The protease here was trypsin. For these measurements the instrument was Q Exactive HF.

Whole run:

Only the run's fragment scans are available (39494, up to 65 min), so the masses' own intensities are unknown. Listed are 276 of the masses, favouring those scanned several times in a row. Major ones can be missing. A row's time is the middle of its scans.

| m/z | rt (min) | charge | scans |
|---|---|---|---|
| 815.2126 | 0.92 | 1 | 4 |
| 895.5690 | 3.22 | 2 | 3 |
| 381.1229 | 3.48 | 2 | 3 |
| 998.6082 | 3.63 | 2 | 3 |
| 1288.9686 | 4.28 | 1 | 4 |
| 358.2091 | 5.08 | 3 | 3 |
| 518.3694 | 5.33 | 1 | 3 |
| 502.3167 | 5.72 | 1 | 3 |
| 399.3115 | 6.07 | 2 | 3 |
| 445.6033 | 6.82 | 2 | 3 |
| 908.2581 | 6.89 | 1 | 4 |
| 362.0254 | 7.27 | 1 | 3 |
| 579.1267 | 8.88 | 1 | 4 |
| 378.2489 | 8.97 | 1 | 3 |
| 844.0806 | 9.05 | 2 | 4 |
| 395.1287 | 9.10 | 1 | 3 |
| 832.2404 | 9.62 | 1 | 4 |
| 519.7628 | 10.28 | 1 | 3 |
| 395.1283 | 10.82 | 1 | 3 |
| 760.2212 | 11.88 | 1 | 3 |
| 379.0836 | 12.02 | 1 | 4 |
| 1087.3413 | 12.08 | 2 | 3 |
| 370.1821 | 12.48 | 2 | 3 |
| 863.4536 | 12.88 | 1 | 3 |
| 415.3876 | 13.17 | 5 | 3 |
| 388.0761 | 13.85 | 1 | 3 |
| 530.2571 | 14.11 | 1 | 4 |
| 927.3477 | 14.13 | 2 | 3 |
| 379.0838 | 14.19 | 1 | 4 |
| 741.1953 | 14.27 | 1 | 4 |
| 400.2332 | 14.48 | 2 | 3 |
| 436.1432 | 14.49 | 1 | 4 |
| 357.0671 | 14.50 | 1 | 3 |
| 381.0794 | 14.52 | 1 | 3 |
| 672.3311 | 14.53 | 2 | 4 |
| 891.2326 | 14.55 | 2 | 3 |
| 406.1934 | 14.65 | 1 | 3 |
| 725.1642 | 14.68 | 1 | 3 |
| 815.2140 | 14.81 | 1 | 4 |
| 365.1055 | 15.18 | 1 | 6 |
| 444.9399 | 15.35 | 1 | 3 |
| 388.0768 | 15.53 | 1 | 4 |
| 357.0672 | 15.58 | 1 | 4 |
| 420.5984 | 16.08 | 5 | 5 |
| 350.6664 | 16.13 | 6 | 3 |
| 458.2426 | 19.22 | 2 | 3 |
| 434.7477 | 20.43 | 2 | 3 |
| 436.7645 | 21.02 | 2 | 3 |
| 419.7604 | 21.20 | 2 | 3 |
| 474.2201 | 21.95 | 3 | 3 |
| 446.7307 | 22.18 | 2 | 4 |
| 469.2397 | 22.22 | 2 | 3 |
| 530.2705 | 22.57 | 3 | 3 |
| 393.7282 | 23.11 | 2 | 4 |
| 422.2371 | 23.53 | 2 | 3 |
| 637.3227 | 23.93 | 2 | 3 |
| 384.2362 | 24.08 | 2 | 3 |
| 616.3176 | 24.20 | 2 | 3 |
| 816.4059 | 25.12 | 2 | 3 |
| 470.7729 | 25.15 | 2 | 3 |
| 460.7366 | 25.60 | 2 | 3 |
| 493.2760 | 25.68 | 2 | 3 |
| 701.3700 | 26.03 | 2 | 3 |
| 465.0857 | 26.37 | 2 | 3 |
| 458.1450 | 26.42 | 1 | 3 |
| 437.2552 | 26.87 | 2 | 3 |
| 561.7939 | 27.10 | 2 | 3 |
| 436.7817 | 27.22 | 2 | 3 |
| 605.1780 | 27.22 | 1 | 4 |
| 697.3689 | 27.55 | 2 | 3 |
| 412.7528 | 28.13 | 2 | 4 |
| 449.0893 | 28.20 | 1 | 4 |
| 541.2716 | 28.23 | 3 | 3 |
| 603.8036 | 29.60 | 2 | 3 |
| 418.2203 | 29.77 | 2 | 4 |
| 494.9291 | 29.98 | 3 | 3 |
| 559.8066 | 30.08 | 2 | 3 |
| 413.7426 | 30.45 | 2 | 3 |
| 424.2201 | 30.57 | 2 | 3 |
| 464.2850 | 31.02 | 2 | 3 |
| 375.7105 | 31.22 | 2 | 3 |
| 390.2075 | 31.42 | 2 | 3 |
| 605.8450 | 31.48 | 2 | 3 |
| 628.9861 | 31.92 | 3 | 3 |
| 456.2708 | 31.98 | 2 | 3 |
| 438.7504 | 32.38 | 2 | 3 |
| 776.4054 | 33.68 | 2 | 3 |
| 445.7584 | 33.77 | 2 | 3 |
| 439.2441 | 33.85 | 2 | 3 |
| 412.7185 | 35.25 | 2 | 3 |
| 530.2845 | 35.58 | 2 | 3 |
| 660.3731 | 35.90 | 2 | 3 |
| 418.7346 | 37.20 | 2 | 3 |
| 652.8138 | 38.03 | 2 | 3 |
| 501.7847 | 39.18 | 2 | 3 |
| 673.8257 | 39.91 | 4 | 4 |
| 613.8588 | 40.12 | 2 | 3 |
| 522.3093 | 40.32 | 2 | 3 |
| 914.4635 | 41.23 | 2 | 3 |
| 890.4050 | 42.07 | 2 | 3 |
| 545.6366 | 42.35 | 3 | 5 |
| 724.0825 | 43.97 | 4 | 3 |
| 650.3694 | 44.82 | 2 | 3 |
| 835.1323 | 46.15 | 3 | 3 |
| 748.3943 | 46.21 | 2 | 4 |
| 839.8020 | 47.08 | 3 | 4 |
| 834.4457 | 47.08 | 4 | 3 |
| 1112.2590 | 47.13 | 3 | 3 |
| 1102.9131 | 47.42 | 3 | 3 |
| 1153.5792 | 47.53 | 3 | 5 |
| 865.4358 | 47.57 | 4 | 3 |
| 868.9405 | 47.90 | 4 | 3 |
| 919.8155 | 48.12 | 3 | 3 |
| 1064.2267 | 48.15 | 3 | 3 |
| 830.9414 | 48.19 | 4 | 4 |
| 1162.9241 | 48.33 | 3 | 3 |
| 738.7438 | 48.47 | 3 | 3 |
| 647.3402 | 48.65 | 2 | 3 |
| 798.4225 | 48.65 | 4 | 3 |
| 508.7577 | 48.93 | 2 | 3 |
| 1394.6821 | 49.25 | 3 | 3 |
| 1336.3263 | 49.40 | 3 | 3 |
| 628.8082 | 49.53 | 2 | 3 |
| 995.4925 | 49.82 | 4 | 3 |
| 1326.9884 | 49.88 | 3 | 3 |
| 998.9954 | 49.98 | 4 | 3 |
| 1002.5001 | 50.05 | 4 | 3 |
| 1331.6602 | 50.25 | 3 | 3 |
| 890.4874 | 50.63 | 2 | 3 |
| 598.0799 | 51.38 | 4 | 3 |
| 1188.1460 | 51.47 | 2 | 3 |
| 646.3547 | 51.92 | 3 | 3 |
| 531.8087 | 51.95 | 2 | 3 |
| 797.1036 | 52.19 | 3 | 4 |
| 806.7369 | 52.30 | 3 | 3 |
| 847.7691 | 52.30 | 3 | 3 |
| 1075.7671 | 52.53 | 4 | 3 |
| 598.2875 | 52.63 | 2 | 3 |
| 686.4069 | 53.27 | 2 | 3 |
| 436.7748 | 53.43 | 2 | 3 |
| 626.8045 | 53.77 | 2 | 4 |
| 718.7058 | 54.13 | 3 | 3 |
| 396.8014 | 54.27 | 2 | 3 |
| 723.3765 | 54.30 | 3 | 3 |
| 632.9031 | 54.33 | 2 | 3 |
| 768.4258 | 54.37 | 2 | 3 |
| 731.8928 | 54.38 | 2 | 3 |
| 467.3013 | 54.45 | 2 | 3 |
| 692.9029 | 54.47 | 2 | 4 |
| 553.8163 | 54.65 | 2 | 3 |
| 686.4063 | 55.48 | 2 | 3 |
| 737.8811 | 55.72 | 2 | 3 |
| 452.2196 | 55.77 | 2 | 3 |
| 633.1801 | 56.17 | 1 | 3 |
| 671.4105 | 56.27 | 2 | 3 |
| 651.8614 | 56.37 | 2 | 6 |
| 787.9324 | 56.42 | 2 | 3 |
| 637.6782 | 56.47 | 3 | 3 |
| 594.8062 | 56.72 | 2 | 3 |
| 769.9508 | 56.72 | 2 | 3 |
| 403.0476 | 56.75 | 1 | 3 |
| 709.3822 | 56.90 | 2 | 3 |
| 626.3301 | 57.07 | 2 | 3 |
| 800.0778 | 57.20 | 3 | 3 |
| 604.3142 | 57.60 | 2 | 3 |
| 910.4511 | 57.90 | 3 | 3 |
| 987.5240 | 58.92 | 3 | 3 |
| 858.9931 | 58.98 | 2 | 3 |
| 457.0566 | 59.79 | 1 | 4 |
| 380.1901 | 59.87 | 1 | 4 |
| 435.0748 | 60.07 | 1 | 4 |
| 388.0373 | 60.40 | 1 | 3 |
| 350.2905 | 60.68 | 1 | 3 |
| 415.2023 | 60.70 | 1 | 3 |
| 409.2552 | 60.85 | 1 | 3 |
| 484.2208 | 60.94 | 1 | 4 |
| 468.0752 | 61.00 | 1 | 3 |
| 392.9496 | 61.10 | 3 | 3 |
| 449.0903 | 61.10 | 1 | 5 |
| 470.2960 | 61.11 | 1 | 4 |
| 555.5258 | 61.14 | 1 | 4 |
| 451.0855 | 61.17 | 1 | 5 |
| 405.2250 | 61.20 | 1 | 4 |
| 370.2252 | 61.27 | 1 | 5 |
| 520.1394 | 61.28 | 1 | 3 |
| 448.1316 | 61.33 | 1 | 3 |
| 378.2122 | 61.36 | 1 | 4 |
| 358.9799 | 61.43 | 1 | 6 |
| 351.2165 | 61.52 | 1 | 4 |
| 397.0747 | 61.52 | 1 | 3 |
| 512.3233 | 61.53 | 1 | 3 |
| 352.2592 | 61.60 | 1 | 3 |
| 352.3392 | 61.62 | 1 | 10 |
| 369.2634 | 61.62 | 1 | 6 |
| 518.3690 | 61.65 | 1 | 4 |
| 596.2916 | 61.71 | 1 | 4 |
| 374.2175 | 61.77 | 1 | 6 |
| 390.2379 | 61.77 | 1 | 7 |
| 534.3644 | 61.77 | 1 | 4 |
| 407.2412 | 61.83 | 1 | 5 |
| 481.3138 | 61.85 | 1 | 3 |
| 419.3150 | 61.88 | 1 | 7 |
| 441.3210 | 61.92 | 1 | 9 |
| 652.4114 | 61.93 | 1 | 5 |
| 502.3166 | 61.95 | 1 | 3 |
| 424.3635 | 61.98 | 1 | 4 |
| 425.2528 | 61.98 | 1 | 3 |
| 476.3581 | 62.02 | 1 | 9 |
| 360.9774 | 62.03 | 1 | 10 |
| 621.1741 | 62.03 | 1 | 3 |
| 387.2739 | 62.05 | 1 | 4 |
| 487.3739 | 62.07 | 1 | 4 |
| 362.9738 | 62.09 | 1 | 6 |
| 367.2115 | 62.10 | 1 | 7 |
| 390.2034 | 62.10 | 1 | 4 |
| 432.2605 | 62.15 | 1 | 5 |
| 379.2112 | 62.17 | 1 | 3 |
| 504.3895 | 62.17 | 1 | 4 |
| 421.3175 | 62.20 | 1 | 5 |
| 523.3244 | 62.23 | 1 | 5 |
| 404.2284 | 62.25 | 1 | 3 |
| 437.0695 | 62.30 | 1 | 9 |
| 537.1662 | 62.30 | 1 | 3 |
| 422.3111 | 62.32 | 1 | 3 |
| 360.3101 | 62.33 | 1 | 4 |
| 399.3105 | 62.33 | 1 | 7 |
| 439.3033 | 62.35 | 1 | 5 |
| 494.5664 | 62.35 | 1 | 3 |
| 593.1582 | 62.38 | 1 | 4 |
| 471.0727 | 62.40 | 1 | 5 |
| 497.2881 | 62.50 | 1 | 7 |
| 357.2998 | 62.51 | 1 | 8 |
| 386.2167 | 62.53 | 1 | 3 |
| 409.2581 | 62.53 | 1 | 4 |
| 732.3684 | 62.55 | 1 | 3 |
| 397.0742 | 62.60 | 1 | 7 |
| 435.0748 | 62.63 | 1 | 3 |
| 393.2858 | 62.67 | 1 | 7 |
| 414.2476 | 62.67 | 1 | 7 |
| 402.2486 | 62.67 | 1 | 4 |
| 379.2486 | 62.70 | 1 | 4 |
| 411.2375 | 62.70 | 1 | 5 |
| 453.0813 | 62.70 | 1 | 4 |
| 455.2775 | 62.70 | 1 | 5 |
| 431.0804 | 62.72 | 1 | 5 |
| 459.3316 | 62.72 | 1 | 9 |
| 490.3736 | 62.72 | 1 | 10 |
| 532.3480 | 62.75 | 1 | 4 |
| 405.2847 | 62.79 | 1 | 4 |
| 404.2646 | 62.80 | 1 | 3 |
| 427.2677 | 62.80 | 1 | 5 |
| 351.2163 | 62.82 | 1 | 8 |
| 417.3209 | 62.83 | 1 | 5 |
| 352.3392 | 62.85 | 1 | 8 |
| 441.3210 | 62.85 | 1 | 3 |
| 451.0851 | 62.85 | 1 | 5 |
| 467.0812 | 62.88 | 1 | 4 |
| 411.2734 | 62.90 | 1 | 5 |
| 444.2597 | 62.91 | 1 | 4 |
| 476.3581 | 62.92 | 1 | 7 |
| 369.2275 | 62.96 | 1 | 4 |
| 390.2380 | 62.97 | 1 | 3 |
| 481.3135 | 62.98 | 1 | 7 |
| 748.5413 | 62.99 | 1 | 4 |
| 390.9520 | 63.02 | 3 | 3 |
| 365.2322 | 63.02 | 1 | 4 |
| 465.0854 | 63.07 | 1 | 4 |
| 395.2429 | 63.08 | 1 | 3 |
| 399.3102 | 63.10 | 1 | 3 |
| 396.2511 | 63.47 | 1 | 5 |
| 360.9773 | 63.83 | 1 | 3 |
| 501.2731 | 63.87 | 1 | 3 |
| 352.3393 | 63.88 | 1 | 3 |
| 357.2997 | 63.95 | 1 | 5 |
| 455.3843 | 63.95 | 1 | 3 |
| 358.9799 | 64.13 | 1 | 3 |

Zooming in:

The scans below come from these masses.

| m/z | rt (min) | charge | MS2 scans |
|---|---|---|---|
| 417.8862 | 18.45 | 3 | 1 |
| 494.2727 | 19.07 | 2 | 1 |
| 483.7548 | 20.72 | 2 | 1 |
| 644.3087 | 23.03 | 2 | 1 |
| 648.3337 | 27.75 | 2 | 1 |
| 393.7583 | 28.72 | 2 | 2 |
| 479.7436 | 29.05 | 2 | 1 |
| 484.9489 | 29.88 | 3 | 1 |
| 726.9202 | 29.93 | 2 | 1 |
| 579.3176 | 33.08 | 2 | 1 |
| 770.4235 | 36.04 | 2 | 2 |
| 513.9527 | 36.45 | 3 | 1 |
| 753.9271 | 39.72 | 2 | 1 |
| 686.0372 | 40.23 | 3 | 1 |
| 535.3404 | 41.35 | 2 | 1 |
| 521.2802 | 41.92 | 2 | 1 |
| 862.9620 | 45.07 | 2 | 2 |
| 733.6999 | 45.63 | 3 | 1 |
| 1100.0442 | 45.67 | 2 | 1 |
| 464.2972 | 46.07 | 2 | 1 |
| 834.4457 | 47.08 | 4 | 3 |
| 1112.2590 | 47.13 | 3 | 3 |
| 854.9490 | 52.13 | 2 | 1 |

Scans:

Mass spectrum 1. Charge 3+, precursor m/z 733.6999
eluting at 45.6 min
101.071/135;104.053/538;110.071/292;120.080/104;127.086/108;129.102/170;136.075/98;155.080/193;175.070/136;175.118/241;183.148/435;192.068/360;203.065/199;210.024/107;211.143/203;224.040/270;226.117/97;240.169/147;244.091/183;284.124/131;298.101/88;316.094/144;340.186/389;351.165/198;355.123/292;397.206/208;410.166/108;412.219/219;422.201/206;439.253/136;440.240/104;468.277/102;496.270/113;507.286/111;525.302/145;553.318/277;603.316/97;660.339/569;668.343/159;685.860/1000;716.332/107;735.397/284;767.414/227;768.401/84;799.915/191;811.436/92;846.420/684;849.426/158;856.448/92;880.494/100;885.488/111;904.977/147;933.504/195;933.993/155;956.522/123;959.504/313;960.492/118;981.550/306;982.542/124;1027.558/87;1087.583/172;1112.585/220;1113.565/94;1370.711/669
Plausible peptides:
#1 DSMGPIEVPADKLWGAQTQR (confidence 99%)
Annotation: 175.118 is y1, 603.316 is y5, 660.339 is y6, 846.420 is y7, 959.504 is y8, 1087.583 is y9, 1370.711 is y12, 685.860 is y12^2, 735.397 is y13^2, 799.915 is y14^2, 856.448 is y15^2, 904.977 is y16^2, 933.504 is y17^2, 203.065 is b2, 316.094 is b3-18, 668.343 is b13-18^2, 175.070 is a2, 127.086 is int GP-28, 155.080 is int GP, 183.148 is int PI-28, 211.143 is int PI, 284.124 is int PAD, 340.186 is int PIE, 397.206 is int GPIE, 412.219 is int PADK, 439.253 is int PIEV, 525.302 is int PADKL, 101.071 is immonium Q, 104.053 is immonium M
Likely co-fragmented peptide: QDAGMFDVSHMTIVDLHGAR [z=3] - 244.091 is b2, 553.318 is y5, 767.414 is y7, 880.494 is y8, 1112.585 is y10

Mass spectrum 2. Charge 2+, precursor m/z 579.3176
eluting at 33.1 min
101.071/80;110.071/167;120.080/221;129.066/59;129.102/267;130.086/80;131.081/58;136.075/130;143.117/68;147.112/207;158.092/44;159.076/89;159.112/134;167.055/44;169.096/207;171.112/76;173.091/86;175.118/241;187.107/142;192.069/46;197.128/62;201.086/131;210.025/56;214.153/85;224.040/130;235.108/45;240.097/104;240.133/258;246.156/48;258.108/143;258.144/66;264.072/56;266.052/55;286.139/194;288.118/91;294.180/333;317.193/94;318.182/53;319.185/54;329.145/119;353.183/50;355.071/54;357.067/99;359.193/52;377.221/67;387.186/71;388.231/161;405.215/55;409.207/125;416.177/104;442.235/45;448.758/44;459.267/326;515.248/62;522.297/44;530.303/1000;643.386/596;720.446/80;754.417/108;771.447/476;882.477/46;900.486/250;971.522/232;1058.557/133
Plausible peptides:
#1 VSAEQIAAAAAR (confidence 99%)
Annotation: 175.118 is y1, 246.156 is y2, 317.193 is y3, 388.231 is y4, 459.267 is y5, 530.303 is y6, 643.386 is y7, 771.447 is y8, 900.486 is y9, 971.522 is y10, 1058.557 is y11, 187.107 is b2, 258.144 is b3, 387.186 is b4, 515.248 is b5, 158.092 is y1-17, 442.235 is y5-17, 754.417 is y8-17, 882.477 is y9-18, 169.096 is b2-18, 240.133 is b3-18, 159.112 is a2, 359.193 is a4, 131.081 is int SA-28, 159.076 is int SA, 173.091 is int AE-28, 201.086 is int AE, 240.097 is int EQ-18, 258.108 is int EQ, 288.118 is int SAE, 329.145 is int AEQ, 416.177 is int SAEQ, 101.071 is immonium Q

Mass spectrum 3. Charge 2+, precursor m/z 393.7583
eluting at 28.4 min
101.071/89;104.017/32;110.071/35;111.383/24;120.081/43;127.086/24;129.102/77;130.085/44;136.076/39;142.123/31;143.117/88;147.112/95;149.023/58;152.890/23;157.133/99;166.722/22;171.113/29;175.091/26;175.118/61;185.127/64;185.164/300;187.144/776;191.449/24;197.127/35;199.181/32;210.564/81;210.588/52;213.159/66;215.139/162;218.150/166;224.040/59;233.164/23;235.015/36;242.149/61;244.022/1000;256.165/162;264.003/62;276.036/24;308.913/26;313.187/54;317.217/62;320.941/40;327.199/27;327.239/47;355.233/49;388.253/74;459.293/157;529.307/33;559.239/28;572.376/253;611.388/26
Plausible peptides:
#1 TLIAAVAK (confidence 99%)
Annotation: 147.112 is y1, 218.150 is y2, 317.217 is y3, 388.253 is y4, 459.293 is y5, 572.376 is y6, 215.139 is b2, 129.102 is y1-18, 130.085 is y1-17, 197.127 is b2-18, 187.144 is a2, 242.149 is int AAV, 256.165 is int IAA, 313.187 is int AAVA, 355.233 is int IAAV

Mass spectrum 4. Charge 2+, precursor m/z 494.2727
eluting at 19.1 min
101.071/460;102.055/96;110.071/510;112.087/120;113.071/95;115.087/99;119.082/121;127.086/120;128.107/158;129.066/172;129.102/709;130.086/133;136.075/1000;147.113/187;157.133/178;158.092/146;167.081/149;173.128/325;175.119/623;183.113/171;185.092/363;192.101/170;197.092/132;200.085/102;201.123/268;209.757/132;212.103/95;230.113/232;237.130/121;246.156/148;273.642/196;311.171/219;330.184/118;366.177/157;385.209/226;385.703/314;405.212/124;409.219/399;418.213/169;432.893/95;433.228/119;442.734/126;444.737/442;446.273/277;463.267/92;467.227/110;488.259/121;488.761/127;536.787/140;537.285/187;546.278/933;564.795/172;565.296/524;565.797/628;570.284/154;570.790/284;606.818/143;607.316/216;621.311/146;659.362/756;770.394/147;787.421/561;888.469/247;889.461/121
Plausible peptides:
#1 VTQLHYAR (confidence 99%)
Annotation: 175.119 is y1, 246.156 is y2, 409.219 is y3, 546.278 is y4, 273.642 is y4^2, 659.362 is y5, 330.184 is y5^2, 787.421 is y6, 888.469 is y7, 444.737 is y7^2, 201.123 is b2, 158.092 is y1-17, 770.394 is y6-17, 385.703 is y6-17^2, 183.113 is b2-18, 311.171 is b3-18, 173.128 is a2, 212.103 is int TQ-18, 230.113 is int TQ, 101.071 is immonium Q, 110.071 is immonium H, 112.087 is immonium R-17, 136.075 is immonium Y

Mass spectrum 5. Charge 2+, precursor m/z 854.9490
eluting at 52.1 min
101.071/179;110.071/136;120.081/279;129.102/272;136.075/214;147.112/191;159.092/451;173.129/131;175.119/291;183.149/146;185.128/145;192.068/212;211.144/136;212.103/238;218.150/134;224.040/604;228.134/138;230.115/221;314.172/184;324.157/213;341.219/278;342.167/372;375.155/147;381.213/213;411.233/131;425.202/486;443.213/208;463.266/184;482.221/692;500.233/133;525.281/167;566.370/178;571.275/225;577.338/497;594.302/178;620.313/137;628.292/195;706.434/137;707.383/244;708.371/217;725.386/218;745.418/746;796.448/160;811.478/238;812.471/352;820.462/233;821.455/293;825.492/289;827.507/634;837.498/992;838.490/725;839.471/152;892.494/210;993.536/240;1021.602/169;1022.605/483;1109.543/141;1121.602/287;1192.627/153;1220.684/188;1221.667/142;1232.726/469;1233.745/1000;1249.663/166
Plausible peptides: unknown

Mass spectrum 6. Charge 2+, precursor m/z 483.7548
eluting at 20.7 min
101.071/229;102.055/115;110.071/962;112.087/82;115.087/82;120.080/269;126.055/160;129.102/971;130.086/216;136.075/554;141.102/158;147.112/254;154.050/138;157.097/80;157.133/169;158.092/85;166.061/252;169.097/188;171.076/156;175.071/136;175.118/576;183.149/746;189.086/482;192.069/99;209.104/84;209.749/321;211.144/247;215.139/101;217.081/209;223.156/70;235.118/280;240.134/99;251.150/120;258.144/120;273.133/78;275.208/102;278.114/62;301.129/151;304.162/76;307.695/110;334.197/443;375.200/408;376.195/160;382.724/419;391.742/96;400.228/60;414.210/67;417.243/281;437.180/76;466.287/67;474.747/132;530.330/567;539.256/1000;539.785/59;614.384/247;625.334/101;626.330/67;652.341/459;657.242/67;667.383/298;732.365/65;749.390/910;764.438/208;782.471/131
Plausible peptides:
#1 DSPHIIER (confidence 99%)
Annotation: 175.118 is y1, 304.162 is y2, 417.243 is y3, 530.330 is y4, 667.383 is y5, 334.197 is y5^2, 764.438 is y6, 382.724 is y6^2, 437.180 is b4, 158.092 is y1-17, 175.071 is a2, 474.747 is p-18^2, 102.055 is immonium E, 110.071 is immonium H, 112.087 is immonium R-17

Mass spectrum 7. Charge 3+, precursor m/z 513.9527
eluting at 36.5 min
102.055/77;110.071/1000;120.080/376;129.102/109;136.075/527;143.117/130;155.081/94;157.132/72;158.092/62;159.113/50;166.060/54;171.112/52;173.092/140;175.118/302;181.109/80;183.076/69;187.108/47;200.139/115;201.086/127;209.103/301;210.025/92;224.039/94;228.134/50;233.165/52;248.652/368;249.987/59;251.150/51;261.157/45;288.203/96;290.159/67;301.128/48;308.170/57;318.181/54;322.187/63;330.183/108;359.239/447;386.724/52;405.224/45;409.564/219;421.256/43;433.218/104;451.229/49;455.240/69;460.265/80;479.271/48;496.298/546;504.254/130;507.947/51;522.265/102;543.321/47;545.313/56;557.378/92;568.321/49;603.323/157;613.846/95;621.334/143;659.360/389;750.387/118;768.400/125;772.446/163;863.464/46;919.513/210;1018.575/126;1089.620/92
Plausible peptides:
#1 EAIHAVFLYHAIR (confidence 99%)
Annotation: 175.118 is y1, 288.203 is y2, 359.239 is y3, 496.298 is y4, 248.652 is y4^2, 659.360 is y5, 330.183 is y5^2, 772.446 is y6, 386.724 is y6^2, 919.513 is y7, 460.265 is y7^2, 1018.575 is y8, 1089.620 is y9, 545.313 is y9^2, 613.846 is y10^2, 409.564 is y10^3, 201.086 is b2, 451.229 is b4, 522.265 is b5, 621.334 is b6, 768.400 is b7, 158.092 is y1-17, 479.271 is y4-17, 183.076 is b2-18, 433.218 is b4-18, 504.254 is b5-18, 603.323 is b6-18, 750.387 is b7-18, 102.055 is a1, 173.092 is a2, 507.947 is p-18^3, 143.117 is int AV-28, 171.112 is int AV, 181.109 is int HA-28, 209.103 is int HA, 233.165 is int FL-28, 251.150 is int IH, 261.157 is int FL, 301.128 is int YH, 308.170 is int HAV, 318.181 is int AVF, 322.187 is int AIH, 421.256 is int IHAV, 455.240 is int HAVF, 110.071 is immonium H, 120.080 is immonium F, 136.075 is immonium Y

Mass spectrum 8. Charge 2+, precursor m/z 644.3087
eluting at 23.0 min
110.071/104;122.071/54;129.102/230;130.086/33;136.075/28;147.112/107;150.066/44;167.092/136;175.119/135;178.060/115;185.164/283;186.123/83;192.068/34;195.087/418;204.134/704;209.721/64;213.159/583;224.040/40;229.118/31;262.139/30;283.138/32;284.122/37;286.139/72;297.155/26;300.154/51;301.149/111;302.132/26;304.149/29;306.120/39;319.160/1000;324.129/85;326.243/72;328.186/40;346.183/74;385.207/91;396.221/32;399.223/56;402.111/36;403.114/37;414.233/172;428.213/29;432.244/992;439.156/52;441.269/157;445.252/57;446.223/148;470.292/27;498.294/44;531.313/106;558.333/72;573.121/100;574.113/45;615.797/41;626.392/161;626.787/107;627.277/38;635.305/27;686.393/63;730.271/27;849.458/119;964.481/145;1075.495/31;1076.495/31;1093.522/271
Plausible peptides:
#1 GHEDYQLVGNR (confidence 99%)
Annotation: 175.119 is y1, 346.183 is y3, 445.252 is y4, 558.333 is y5, 686.393 is y6, 849.458 is y7, 964.481 is y8, 1093.522 is y9, 615.797 is y10^2, 195.087 is b2, 324.129 is b3, 439.156 is b4, 730.271 is b6, 1076.495 is y9-17, 306.120 is b3-18, 167.092 is a2, 635.305 is p-18^2, 110.071 is immonium H, 136.075 is immonium Y

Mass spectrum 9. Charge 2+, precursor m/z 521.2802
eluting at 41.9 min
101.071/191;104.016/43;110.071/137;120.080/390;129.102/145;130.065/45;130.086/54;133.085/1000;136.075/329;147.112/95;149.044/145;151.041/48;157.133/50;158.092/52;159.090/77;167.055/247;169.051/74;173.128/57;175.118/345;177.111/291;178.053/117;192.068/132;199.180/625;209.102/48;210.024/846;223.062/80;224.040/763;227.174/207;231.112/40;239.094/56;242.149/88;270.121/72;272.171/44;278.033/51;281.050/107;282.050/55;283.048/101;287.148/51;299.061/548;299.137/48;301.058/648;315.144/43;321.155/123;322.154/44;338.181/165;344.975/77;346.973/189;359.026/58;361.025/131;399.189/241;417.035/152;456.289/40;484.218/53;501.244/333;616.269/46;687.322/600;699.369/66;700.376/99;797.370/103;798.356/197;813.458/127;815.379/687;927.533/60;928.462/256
Plausible peptides:
#1 ILQWYYR (confidence 99%)
Annotation: 175.118 is y1, 338.181 is y2, 501.244 is y3, 687.322 is y4, 815.379 is y5, 928.462 is y6, 227.174 is b2, 158.092 is y1-17, 321.155 is y2-17, 484.218 is y3-17, 798.356 is y5-17, 199.180 is a2, 101.071 is immonium Q, 136.075 is immonium Y, 159.090 is immonium W

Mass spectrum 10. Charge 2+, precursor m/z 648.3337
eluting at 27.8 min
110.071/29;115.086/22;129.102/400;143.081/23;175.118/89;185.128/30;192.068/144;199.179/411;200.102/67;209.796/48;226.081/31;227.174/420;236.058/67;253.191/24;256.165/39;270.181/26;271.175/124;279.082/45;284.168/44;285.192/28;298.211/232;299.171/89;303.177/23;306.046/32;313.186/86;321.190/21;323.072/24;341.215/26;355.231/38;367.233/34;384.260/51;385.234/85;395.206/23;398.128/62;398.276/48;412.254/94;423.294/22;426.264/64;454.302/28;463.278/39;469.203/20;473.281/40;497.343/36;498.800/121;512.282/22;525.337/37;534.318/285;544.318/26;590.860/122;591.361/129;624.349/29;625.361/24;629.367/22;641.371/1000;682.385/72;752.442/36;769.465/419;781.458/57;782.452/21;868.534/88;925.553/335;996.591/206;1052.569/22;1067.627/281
Plausible peptides:
#1 ENGDVVGIVEHK (confidence 90%)
Annotation: 284.168 is y2, 512.282 is y4, 625.361 is y5, 682.385 is y6, 781.458 is y7, 1052.569 is y10, 129.102 is y1-18, 395.206 is y3-18, 226.081 is b2-18, 398.128 is b4-18, 110.071 is immonium H
Likely co-fragmented peptide: LLAAGVKPAGLGAR [z=2] - 175.118 is y1, 227.174 is b2, 298.211 is b3, 303.177 is y3, 473.281 is y5, 525.337 is b6, 544.318 is y6, 641.371 is y7, 769.465 is y8, 868.534 is y9, 925.553 is y10, 996.591 is y11, 1067.627 is y12

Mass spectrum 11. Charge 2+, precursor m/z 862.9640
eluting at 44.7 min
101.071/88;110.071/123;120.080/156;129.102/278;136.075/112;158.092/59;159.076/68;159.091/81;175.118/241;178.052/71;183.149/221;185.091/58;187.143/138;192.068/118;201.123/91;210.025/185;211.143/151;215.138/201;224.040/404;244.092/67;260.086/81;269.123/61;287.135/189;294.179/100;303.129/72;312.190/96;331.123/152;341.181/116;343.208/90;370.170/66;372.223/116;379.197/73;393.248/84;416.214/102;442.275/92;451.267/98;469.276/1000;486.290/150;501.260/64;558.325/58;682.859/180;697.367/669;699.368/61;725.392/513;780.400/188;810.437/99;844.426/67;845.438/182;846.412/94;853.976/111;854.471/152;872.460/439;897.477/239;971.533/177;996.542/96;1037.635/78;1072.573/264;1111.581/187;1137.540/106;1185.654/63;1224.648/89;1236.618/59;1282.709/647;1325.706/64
Plausible peptides:
#1 ITGQTLDVSIPMPPGAK (confidence 99%)
Annotation: 372.223 is y4, 469.276 is y5, 697.367 is y7, 897.477 is y9, 996.542 is y10, 1111.581 is y11, 1224.648 is y12, 1325.706 is y13, 215.138 is b2, 501.260 is b5, 129.102 is y1-18, 201.123 is y2-17, 810.437 is b8-18, 187.143 is a2, 853.976 is p-18^2, 269.123 is int TGQ-18, 287.135 is int TGQ, 101.071 is immonium Q, 854.471 is p-18^2 M+1

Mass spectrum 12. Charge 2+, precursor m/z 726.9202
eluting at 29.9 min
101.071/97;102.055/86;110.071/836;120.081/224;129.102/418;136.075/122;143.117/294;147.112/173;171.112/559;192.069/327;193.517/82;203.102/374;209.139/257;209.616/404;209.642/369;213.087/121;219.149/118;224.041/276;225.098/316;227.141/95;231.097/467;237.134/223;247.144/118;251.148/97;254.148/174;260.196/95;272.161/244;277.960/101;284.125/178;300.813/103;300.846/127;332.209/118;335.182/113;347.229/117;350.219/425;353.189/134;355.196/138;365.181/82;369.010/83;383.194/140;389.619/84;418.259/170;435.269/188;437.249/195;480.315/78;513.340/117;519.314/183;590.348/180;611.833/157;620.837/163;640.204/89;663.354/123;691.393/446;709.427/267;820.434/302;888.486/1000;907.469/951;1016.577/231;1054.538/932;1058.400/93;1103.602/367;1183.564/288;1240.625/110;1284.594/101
Plausible peptides:
#1 VLHSKPIQDFIR (confidence 90%)
Annotation: 435.269 is y3, 888.486 is y7, 1016.577 is y8, 1103.602 is y9, 620.837 is y10^2, 350.219 is b3, 437.249 is b4, 611.833 is y10-18^2, 332.209 is b3-18, 335.182 is int HSK-18, 353.189 is int HSK, 101.071 is immonium Q, 110.071 is immonium H, 120.081 is immonium F
Likely co-fragmented peptide: VATEFSETATATVK [z=2] - 147.112 is y1, 171.112 is b2, 272.161 is b3, 347.229 is y3, 418.259 is y4, 590.348 is y6, 691.393 is y7, 820.434 is y8, 907.469 is y9, 1054.538 is y10

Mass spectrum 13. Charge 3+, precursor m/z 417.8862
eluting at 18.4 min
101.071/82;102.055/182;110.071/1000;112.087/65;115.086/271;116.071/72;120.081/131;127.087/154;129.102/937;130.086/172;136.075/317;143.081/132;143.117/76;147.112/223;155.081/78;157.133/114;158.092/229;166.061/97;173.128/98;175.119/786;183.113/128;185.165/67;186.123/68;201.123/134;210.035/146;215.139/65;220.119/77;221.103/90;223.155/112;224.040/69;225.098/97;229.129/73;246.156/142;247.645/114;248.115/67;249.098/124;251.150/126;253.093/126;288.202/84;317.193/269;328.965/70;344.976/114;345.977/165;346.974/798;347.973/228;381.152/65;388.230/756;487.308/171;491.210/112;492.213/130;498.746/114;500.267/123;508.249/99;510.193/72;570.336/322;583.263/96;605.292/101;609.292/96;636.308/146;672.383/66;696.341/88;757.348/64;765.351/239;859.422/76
Plausible peptides:
#1 AAIHDQEVAAAR (confidence 99%)
Annotation: 175.119 is y1, 246.156 is y2, 317.193 is y3, 388.230 is y4, 859.422 is y8, 498.746 is y9^2, 143.081 is b2, 508.249 is b5, 636.308 is b6, 765.351 is b7, 158.092 is y1-17, 229.129 is y2-17, 115.086 is a2, 381.152 is int HDQ, 510.193 is int HDQE, 101.071 is immonium Q, 102.055 is immonium E, 110.071 is immonium H, 112.087 is immonium R-17

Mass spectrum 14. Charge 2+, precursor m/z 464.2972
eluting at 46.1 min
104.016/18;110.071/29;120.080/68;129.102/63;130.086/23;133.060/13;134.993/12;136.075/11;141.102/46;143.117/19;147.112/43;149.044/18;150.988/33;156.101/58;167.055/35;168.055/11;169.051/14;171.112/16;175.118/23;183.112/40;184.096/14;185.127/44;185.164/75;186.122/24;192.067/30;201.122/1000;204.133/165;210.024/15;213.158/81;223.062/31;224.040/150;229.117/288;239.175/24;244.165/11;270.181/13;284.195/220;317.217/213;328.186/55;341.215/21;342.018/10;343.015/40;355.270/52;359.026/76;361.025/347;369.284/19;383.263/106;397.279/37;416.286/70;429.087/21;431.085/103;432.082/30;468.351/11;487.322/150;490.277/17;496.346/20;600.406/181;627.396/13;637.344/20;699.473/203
Plausible peptides:
#1 DIVLAVIGK (confidence 99%)
Annotation: 147.112 is y1, 204.133 is y2, 317.217 is y3, 416.286 is y4, 487.322 is y5, 244.165 is y5^2, 600.406 is y6, 699.473 is y7, 229.117 is b2, 328.186 is b3, 129.102 is y1-18, 130.086 is y1-17, 186.122 is y2-18, 201.122 is a2, 143.117 is int AV-28, 171.112 is int AV, 185.127 is int LA, 185.164 is int IV-28, 213.158 is int IV, 270.181 is int VIG, 284.195 is int VLA, 341.215 is int AVIG, 383.263 is int VLAV, 397.279 is int IVLA

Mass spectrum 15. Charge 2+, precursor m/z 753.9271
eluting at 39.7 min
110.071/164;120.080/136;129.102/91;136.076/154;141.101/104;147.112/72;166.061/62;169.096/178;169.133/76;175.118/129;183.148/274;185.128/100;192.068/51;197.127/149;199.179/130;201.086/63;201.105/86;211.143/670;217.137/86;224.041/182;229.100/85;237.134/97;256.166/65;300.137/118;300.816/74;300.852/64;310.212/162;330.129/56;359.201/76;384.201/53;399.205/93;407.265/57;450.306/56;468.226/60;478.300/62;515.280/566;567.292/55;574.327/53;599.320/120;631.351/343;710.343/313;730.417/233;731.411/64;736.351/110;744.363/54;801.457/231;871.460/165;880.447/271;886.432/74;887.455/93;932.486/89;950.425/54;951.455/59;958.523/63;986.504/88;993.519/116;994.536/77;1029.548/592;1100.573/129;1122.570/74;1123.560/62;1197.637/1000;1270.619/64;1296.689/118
Plausible peptides:
#1 LPVPAPMAVGAVQTR (confidence 99%)
Annotation: 175.118 is y1, 574.327 is y5, 631.351 is y6, 730.417 is y7, 801.457 is y8, 932.486 is y9, 1029.548 is y10, 515.280 is y10^2, 1100.573 is y11, 1197.637 is y12, 599.320 is y12^2, 1296.689 is y13, 211.143 is b2, 310.212 is b3, 407.265 is b4, 478.300 is b5, 183.148 is a2, 450.306 is a5, 141.101 is int PA-28, 169.096 is int PA, 169.133 is int PV-28, 197.127 is int PV, 201.105 is int PM-28, 229.100 is int PM, 300.137 is int APM, 399.205 is int PMAV, 468.226 is int PAPMA, 567.292 is int PAPMAV
Likely co-fragmented peptide: LAAEELGLPTSSYR [z=2] - 185.128 is b2, 256.166 is b3, 710.343 is y6, 880.447 is y8, 1122.570 is y10

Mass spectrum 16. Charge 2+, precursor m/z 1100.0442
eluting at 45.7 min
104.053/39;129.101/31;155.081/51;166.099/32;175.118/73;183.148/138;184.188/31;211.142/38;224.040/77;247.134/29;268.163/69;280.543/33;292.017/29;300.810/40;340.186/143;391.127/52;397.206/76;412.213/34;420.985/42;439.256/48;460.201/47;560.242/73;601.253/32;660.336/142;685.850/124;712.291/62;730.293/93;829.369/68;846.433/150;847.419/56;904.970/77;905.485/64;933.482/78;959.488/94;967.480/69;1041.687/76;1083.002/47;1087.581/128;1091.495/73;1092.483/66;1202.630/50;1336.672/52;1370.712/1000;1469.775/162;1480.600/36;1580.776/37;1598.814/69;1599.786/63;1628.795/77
The same neutral mass as scan 1, at another charge and at about the same time. Shared peaks include scan 1's y1, y6, y7, y8, y9, y12, y12^2 and y16^2.
Plausible peptides:
#1 DSMGPIEVPADKLWGAQTQR (confidence 99%)
Annotation: 175.118 is y1, 660.336 is y6, 846.433 is y7, 959.488 is y8, 1087.581 is y9, 1202.630 is y10, 1370.712 is y12, 685.850 is y12^2, 1469.775 is y13, 1598.814 is y14, 904.970 is y16^2, 933.482 is y17^2, 391.127 is b4, 601.253 is b6, 730.293 is b7, 829.369 is b8, 1580.776 is y14-18, 712.291 is b7-18, 1336.672 is b13-17, 155.081 is int GP, 183.148 is int PI-28, 211.142 is int PI, 268.163 is int GPI, 340.186 is int PIE, 397.206 is int GPIE, 412.213 is int PADK, 104.053 is immonium M

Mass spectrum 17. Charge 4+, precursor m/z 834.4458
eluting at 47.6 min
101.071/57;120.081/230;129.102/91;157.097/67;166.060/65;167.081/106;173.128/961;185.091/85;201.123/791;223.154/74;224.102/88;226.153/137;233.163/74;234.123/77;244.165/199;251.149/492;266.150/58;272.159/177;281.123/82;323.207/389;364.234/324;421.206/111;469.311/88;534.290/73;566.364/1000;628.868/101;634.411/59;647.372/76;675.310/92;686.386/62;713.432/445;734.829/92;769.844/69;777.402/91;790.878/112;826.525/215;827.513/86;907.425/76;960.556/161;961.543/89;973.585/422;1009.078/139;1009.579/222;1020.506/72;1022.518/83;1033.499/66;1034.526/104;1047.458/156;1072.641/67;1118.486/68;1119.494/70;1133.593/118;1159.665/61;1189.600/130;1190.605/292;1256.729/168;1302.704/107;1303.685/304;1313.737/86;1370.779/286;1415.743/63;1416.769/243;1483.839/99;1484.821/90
Plausible peptides:
#1 TVAPSTC[+71.0371]SKPTC[+71.0371]PPPELLGGPSVFIFPPKPK (confidence 90%)
Annotation: 244.165 is y2, 469.311 is y4, 566.364 is y5, 713.432 is y6, 826.525 is y7, 973.585 is y8, 1072.641 is y9, 1159.665 is y10, 1256.729 is y11, 628.868 is y11^2, 1313.737 is y12, 1370.779 is y13, 1483.839 is y14, 960.556 is y18^2, 1009.078 is y19^2, 1302.704 is y24^2, 201.123 is b2, 272.159 is b3, 129.102 is y1-18, 226.153 is y2-18, 173.128 is a2, 157.097 is int PS-28, 167.081 is int PS-18, 185.091 is int PS, 323.207 is int PPK, 421.206 is int PPPE, 534.290 is int PPPEL, 647.372 is int PPPELL, 675.310 is int PSTC[+71.0371]SK, 120.081 is immonium F, 1009.579 is y19^2 M+1

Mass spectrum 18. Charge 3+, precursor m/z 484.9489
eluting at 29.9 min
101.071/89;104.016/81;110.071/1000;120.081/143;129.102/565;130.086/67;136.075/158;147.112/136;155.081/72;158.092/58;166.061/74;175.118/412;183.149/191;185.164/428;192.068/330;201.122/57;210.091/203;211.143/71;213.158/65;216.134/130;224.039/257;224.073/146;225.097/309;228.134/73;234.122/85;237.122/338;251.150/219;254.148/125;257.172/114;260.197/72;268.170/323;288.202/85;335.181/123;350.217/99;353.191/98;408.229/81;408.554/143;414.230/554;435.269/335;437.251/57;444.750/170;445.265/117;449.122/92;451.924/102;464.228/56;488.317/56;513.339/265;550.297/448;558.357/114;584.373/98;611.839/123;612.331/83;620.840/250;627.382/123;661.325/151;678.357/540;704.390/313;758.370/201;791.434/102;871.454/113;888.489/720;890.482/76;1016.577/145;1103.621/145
The same neutral mass as scan 12, in a different charge state and at about the same time. The peaks in common include that scan's b3, b4, y3, y7, y8, y9 and y10^2.
Plausible peptides:
#1 VLHSKPIQDFIR (confidence 99%)
Annotation: 175.118 is y1, 288.202 is y2, 435.269 is y3, 550.297 is y4, 678.357 is y5, 791.434 is y6, 888.489 is y7, 444.750 is y7^2, 1016.577 is y8, 1103.621 is y9, 620.840 is y10^2, 414.230 is y10^3, 451.924 is y11^3, 213.158 is b2, 350.217 is b3, 437.251 is b4, 158.092 is y1-17, 661.325 is y5-17, 871.454 is y7-17, 611.839 is y10-18^2, 612.331 is y10-17^2, 185.164 is a2, 183.149 is int PI-28, 211.143 is int PI, 216.134 is int SK, 225.097 is int HS, 251.150 is int LH, 335.181 is int HSK-18, 353.191 is int HSK, 101.071 is immonium Q, 110.071 is immonium H, 120.081 is immonium F

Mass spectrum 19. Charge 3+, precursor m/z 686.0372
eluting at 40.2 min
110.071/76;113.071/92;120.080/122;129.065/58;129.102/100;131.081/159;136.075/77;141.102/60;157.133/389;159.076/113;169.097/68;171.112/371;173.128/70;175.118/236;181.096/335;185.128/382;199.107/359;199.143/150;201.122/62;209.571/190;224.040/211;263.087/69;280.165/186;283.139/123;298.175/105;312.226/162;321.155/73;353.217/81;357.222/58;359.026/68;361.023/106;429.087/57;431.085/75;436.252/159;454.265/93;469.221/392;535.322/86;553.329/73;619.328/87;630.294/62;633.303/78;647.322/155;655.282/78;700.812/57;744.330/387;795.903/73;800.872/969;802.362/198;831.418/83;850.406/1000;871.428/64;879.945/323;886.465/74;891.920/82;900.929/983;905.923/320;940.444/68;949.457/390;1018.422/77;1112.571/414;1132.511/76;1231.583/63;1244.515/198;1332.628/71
Plausible peptides:
#1 AIIPANINHPEAEPMIIGR (confidence 90%)
Annotation: 175.118 is y1, 1112.571 is y10, 795.903 is y14^2, 831.418 is y15^2, 879.945 is y16^2, 185.128 is b2, 871.428 is y16-17^2, 157.133 is a2, 110.071 is immonium H
Likely co-fragmented peptide: GTPTVISRPESEFADMYR [z=3] - 159.076 is b2, 469.221 is y3, 655.282 is y5, 1018.422 is y8, 1244.515 is y10

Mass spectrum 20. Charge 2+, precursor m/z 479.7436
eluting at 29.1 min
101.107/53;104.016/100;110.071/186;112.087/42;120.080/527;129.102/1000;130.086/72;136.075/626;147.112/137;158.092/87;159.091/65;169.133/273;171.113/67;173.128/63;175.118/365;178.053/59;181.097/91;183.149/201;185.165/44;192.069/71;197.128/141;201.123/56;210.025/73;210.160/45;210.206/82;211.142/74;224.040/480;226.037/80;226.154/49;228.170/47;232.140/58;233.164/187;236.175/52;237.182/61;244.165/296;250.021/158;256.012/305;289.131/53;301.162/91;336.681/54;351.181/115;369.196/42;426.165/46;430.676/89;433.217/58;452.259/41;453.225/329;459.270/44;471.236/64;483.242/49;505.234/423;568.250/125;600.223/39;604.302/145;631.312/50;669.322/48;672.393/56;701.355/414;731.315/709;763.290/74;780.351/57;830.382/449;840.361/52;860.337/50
Plausible peptides:
#1 KVYDFMR (confidence 99%)
Annotation: 175.118 is y1, 453.225 is y3, 568.250 is y4, 731.315 is y5, 830.382 is y6, 228.170 is b2, 158.092 is y1-17, 289.131 is y2-17, 210.160 is b2-18, 211.142 is b2-17, 101.107 is a1, 426.165 is int YDF, 112.087 is immonium R-17, 120.080 is immonium F, 136.075 is immonium Y

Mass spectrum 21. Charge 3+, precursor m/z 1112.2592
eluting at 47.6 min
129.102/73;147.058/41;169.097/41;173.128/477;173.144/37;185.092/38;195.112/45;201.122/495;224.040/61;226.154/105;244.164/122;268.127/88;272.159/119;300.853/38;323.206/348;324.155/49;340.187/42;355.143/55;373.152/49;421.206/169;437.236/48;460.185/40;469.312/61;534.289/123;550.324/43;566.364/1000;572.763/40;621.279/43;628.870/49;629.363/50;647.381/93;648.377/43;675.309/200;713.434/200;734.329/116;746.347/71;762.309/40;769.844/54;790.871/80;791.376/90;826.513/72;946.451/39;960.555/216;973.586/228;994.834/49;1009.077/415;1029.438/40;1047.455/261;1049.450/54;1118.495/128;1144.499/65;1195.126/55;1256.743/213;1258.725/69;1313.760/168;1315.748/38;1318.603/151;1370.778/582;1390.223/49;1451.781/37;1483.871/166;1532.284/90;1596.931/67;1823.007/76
Same neutral mass as scan 17, in a different charge state and at about the same time. The peaks in common include scan 17's y8, y11, y11^2, y12, y13, y14, y18^2 and y19^2.
Plausible peptides:
#1 TVAPSTC[+71.0371]SKPTC[+71.0371]PPPELLGGPSVFIFPPKPK (confidence 90%)
Annotation: 244.164 is y2, 469.312 is y4, 566.364 is y5, 713.434 is y6, 826.513 is y7, 973.586 is y8, 1256.743 is y11, 628.870 is y11^2, 1313.760 is y12, 1370.778 is y13, 1483.871 is y14, 1596.931 is y15, 960.555 is y18^2, 1009.077 is y19^2, 1532.284 is y28^2, 201.122 is b2, 272.159 is b3, 946.451 is b9, 1318.603 is b12, 129.102 is y1-18, 226.154 is y2-18, 648.377 is y12-18^2, 173.128 is a2, 169.097 is int AP, 185.092 is int PS, 195.112 is int PP, 323.206 is int PPK, 324.155 is int PPE, 340.187 is int PEL, 355.143 is int PTC[+71.0371]-18, 373.152 is int PTC[+71.0371], 421.206 is int PPPE, 437.236 is int PPEL, 460.185 is int PSTC[+71.0371], 534.289 is int PPPEL, 550.324 is int PPELL, 675.309 is int PSTC[+71.0371]SK

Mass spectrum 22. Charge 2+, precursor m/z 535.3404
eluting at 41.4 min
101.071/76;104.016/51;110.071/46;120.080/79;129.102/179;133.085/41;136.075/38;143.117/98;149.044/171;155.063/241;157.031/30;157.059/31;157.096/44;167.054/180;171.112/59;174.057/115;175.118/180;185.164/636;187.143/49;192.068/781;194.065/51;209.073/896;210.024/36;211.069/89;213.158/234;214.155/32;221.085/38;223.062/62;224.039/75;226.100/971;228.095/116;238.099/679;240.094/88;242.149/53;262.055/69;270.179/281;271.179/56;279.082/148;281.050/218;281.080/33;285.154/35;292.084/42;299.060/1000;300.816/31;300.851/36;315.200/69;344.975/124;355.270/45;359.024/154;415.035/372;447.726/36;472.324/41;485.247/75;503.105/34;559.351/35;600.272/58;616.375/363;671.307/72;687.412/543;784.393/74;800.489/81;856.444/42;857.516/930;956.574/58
Plausible peptides:
#1 LVGLAGSALIR (confidence 99%)
Annotation: 175.118 is y1, 472.324 is y4, 559.351 is y5, 616.375 is y6, 687.412 is y7, 800.489 is y8, 857.516 is y9, 956.574 is y10, 213.158 is b2, 270.179 is b3, 271.179 is y2-17, 185.164 is a2, 242.149 is int GLA

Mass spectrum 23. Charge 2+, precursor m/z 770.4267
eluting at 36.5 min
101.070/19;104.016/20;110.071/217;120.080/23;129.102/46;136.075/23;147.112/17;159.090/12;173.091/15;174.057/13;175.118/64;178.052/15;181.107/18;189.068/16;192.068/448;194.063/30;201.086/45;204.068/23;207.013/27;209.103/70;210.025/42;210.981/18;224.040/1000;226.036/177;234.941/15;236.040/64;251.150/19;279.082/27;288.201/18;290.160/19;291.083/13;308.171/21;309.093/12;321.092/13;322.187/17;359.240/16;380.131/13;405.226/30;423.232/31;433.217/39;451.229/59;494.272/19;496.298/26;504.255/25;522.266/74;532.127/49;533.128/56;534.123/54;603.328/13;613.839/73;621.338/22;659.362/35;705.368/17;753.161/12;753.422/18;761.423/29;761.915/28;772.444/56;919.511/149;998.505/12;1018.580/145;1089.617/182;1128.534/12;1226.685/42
Same neutral mass as scan 7, in a different charge state and at about the same time. The peaks in common include scan 7's y3, y4, y5, y6, y7, y8, y9 and y10^2.
Plausible peptides:
#1 EAIHAVFLYHAIR (confidence 99%)
Annotation: 175.118 is y1, 288.201 is y2, 359.240 is y3, 496.298 is y4, 659.362 is y5, 772.444 is y6, 919.511 is y7, 1018.580 is y8, 1089.617 is y9, 1226.685 is y10, 613.839 is y10^2, 201.086 is b2, 451.229 is b4, 522.266 is b5, 621.338 is b6, 433.217 is b4-18, 504.255 is b5-18, 603.328 is b6-18, 173.091 is a2, 423.232 is a4, 494.272 is a5, 761.423 is p-18^2, 761.915 is p-17^2, 308.171 is int HAV, 322.187 is int AIH, 110.071 is immonium H, 120.080 is immonium F, 136.075 is immonium Y

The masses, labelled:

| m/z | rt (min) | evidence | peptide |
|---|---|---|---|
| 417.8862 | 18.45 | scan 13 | AAIHDQEVAAAR |
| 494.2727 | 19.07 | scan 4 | VTQLHYAR |
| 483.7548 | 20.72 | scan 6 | DSPHIIER |
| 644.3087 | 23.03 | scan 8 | GHEDYQLVGNR |
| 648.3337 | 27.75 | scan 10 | ENGDVVGIVEHK |
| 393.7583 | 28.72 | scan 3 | TLIAAVAK |
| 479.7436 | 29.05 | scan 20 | KVYDFMR |
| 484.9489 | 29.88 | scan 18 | VLHSKPIQDFIR |
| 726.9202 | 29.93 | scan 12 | VLHSKPIQDFIR |
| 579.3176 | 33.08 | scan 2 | VSAEQIAAAAAR |
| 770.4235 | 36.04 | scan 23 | EAIHAVFLYHAIR |
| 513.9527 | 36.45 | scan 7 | EAIHAVFLYHAIR |
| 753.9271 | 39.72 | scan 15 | LPVPAPMAVGAVQTR |
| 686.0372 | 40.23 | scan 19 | AIIPANINHPEAEPMIIGR |
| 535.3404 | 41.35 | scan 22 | LVGLAGSALIR |
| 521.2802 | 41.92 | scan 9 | ILQWYYR |
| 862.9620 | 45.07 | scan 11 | ITGQTLDVSIPMPPGAK |
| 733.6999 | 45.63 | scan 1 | DSMGPIEVPADKLWGAQTQR |
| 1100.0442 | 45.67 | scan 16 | DSMGPIEVPADKLWGAQTQR |
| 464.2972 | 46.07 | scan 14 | DIVLAVIGK |
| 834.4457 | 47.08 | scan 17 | TVAPSTC[+71.0371]SKPTC[+71.0371]PPPELLGGPSVFIFPPKPK |
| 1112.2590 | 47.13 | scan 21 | TVAPSTC[+71.0371]SKPTC[+71.0371]PPPELLGGPSVFIFPPKPK |
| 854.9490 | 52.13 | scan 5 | unknown |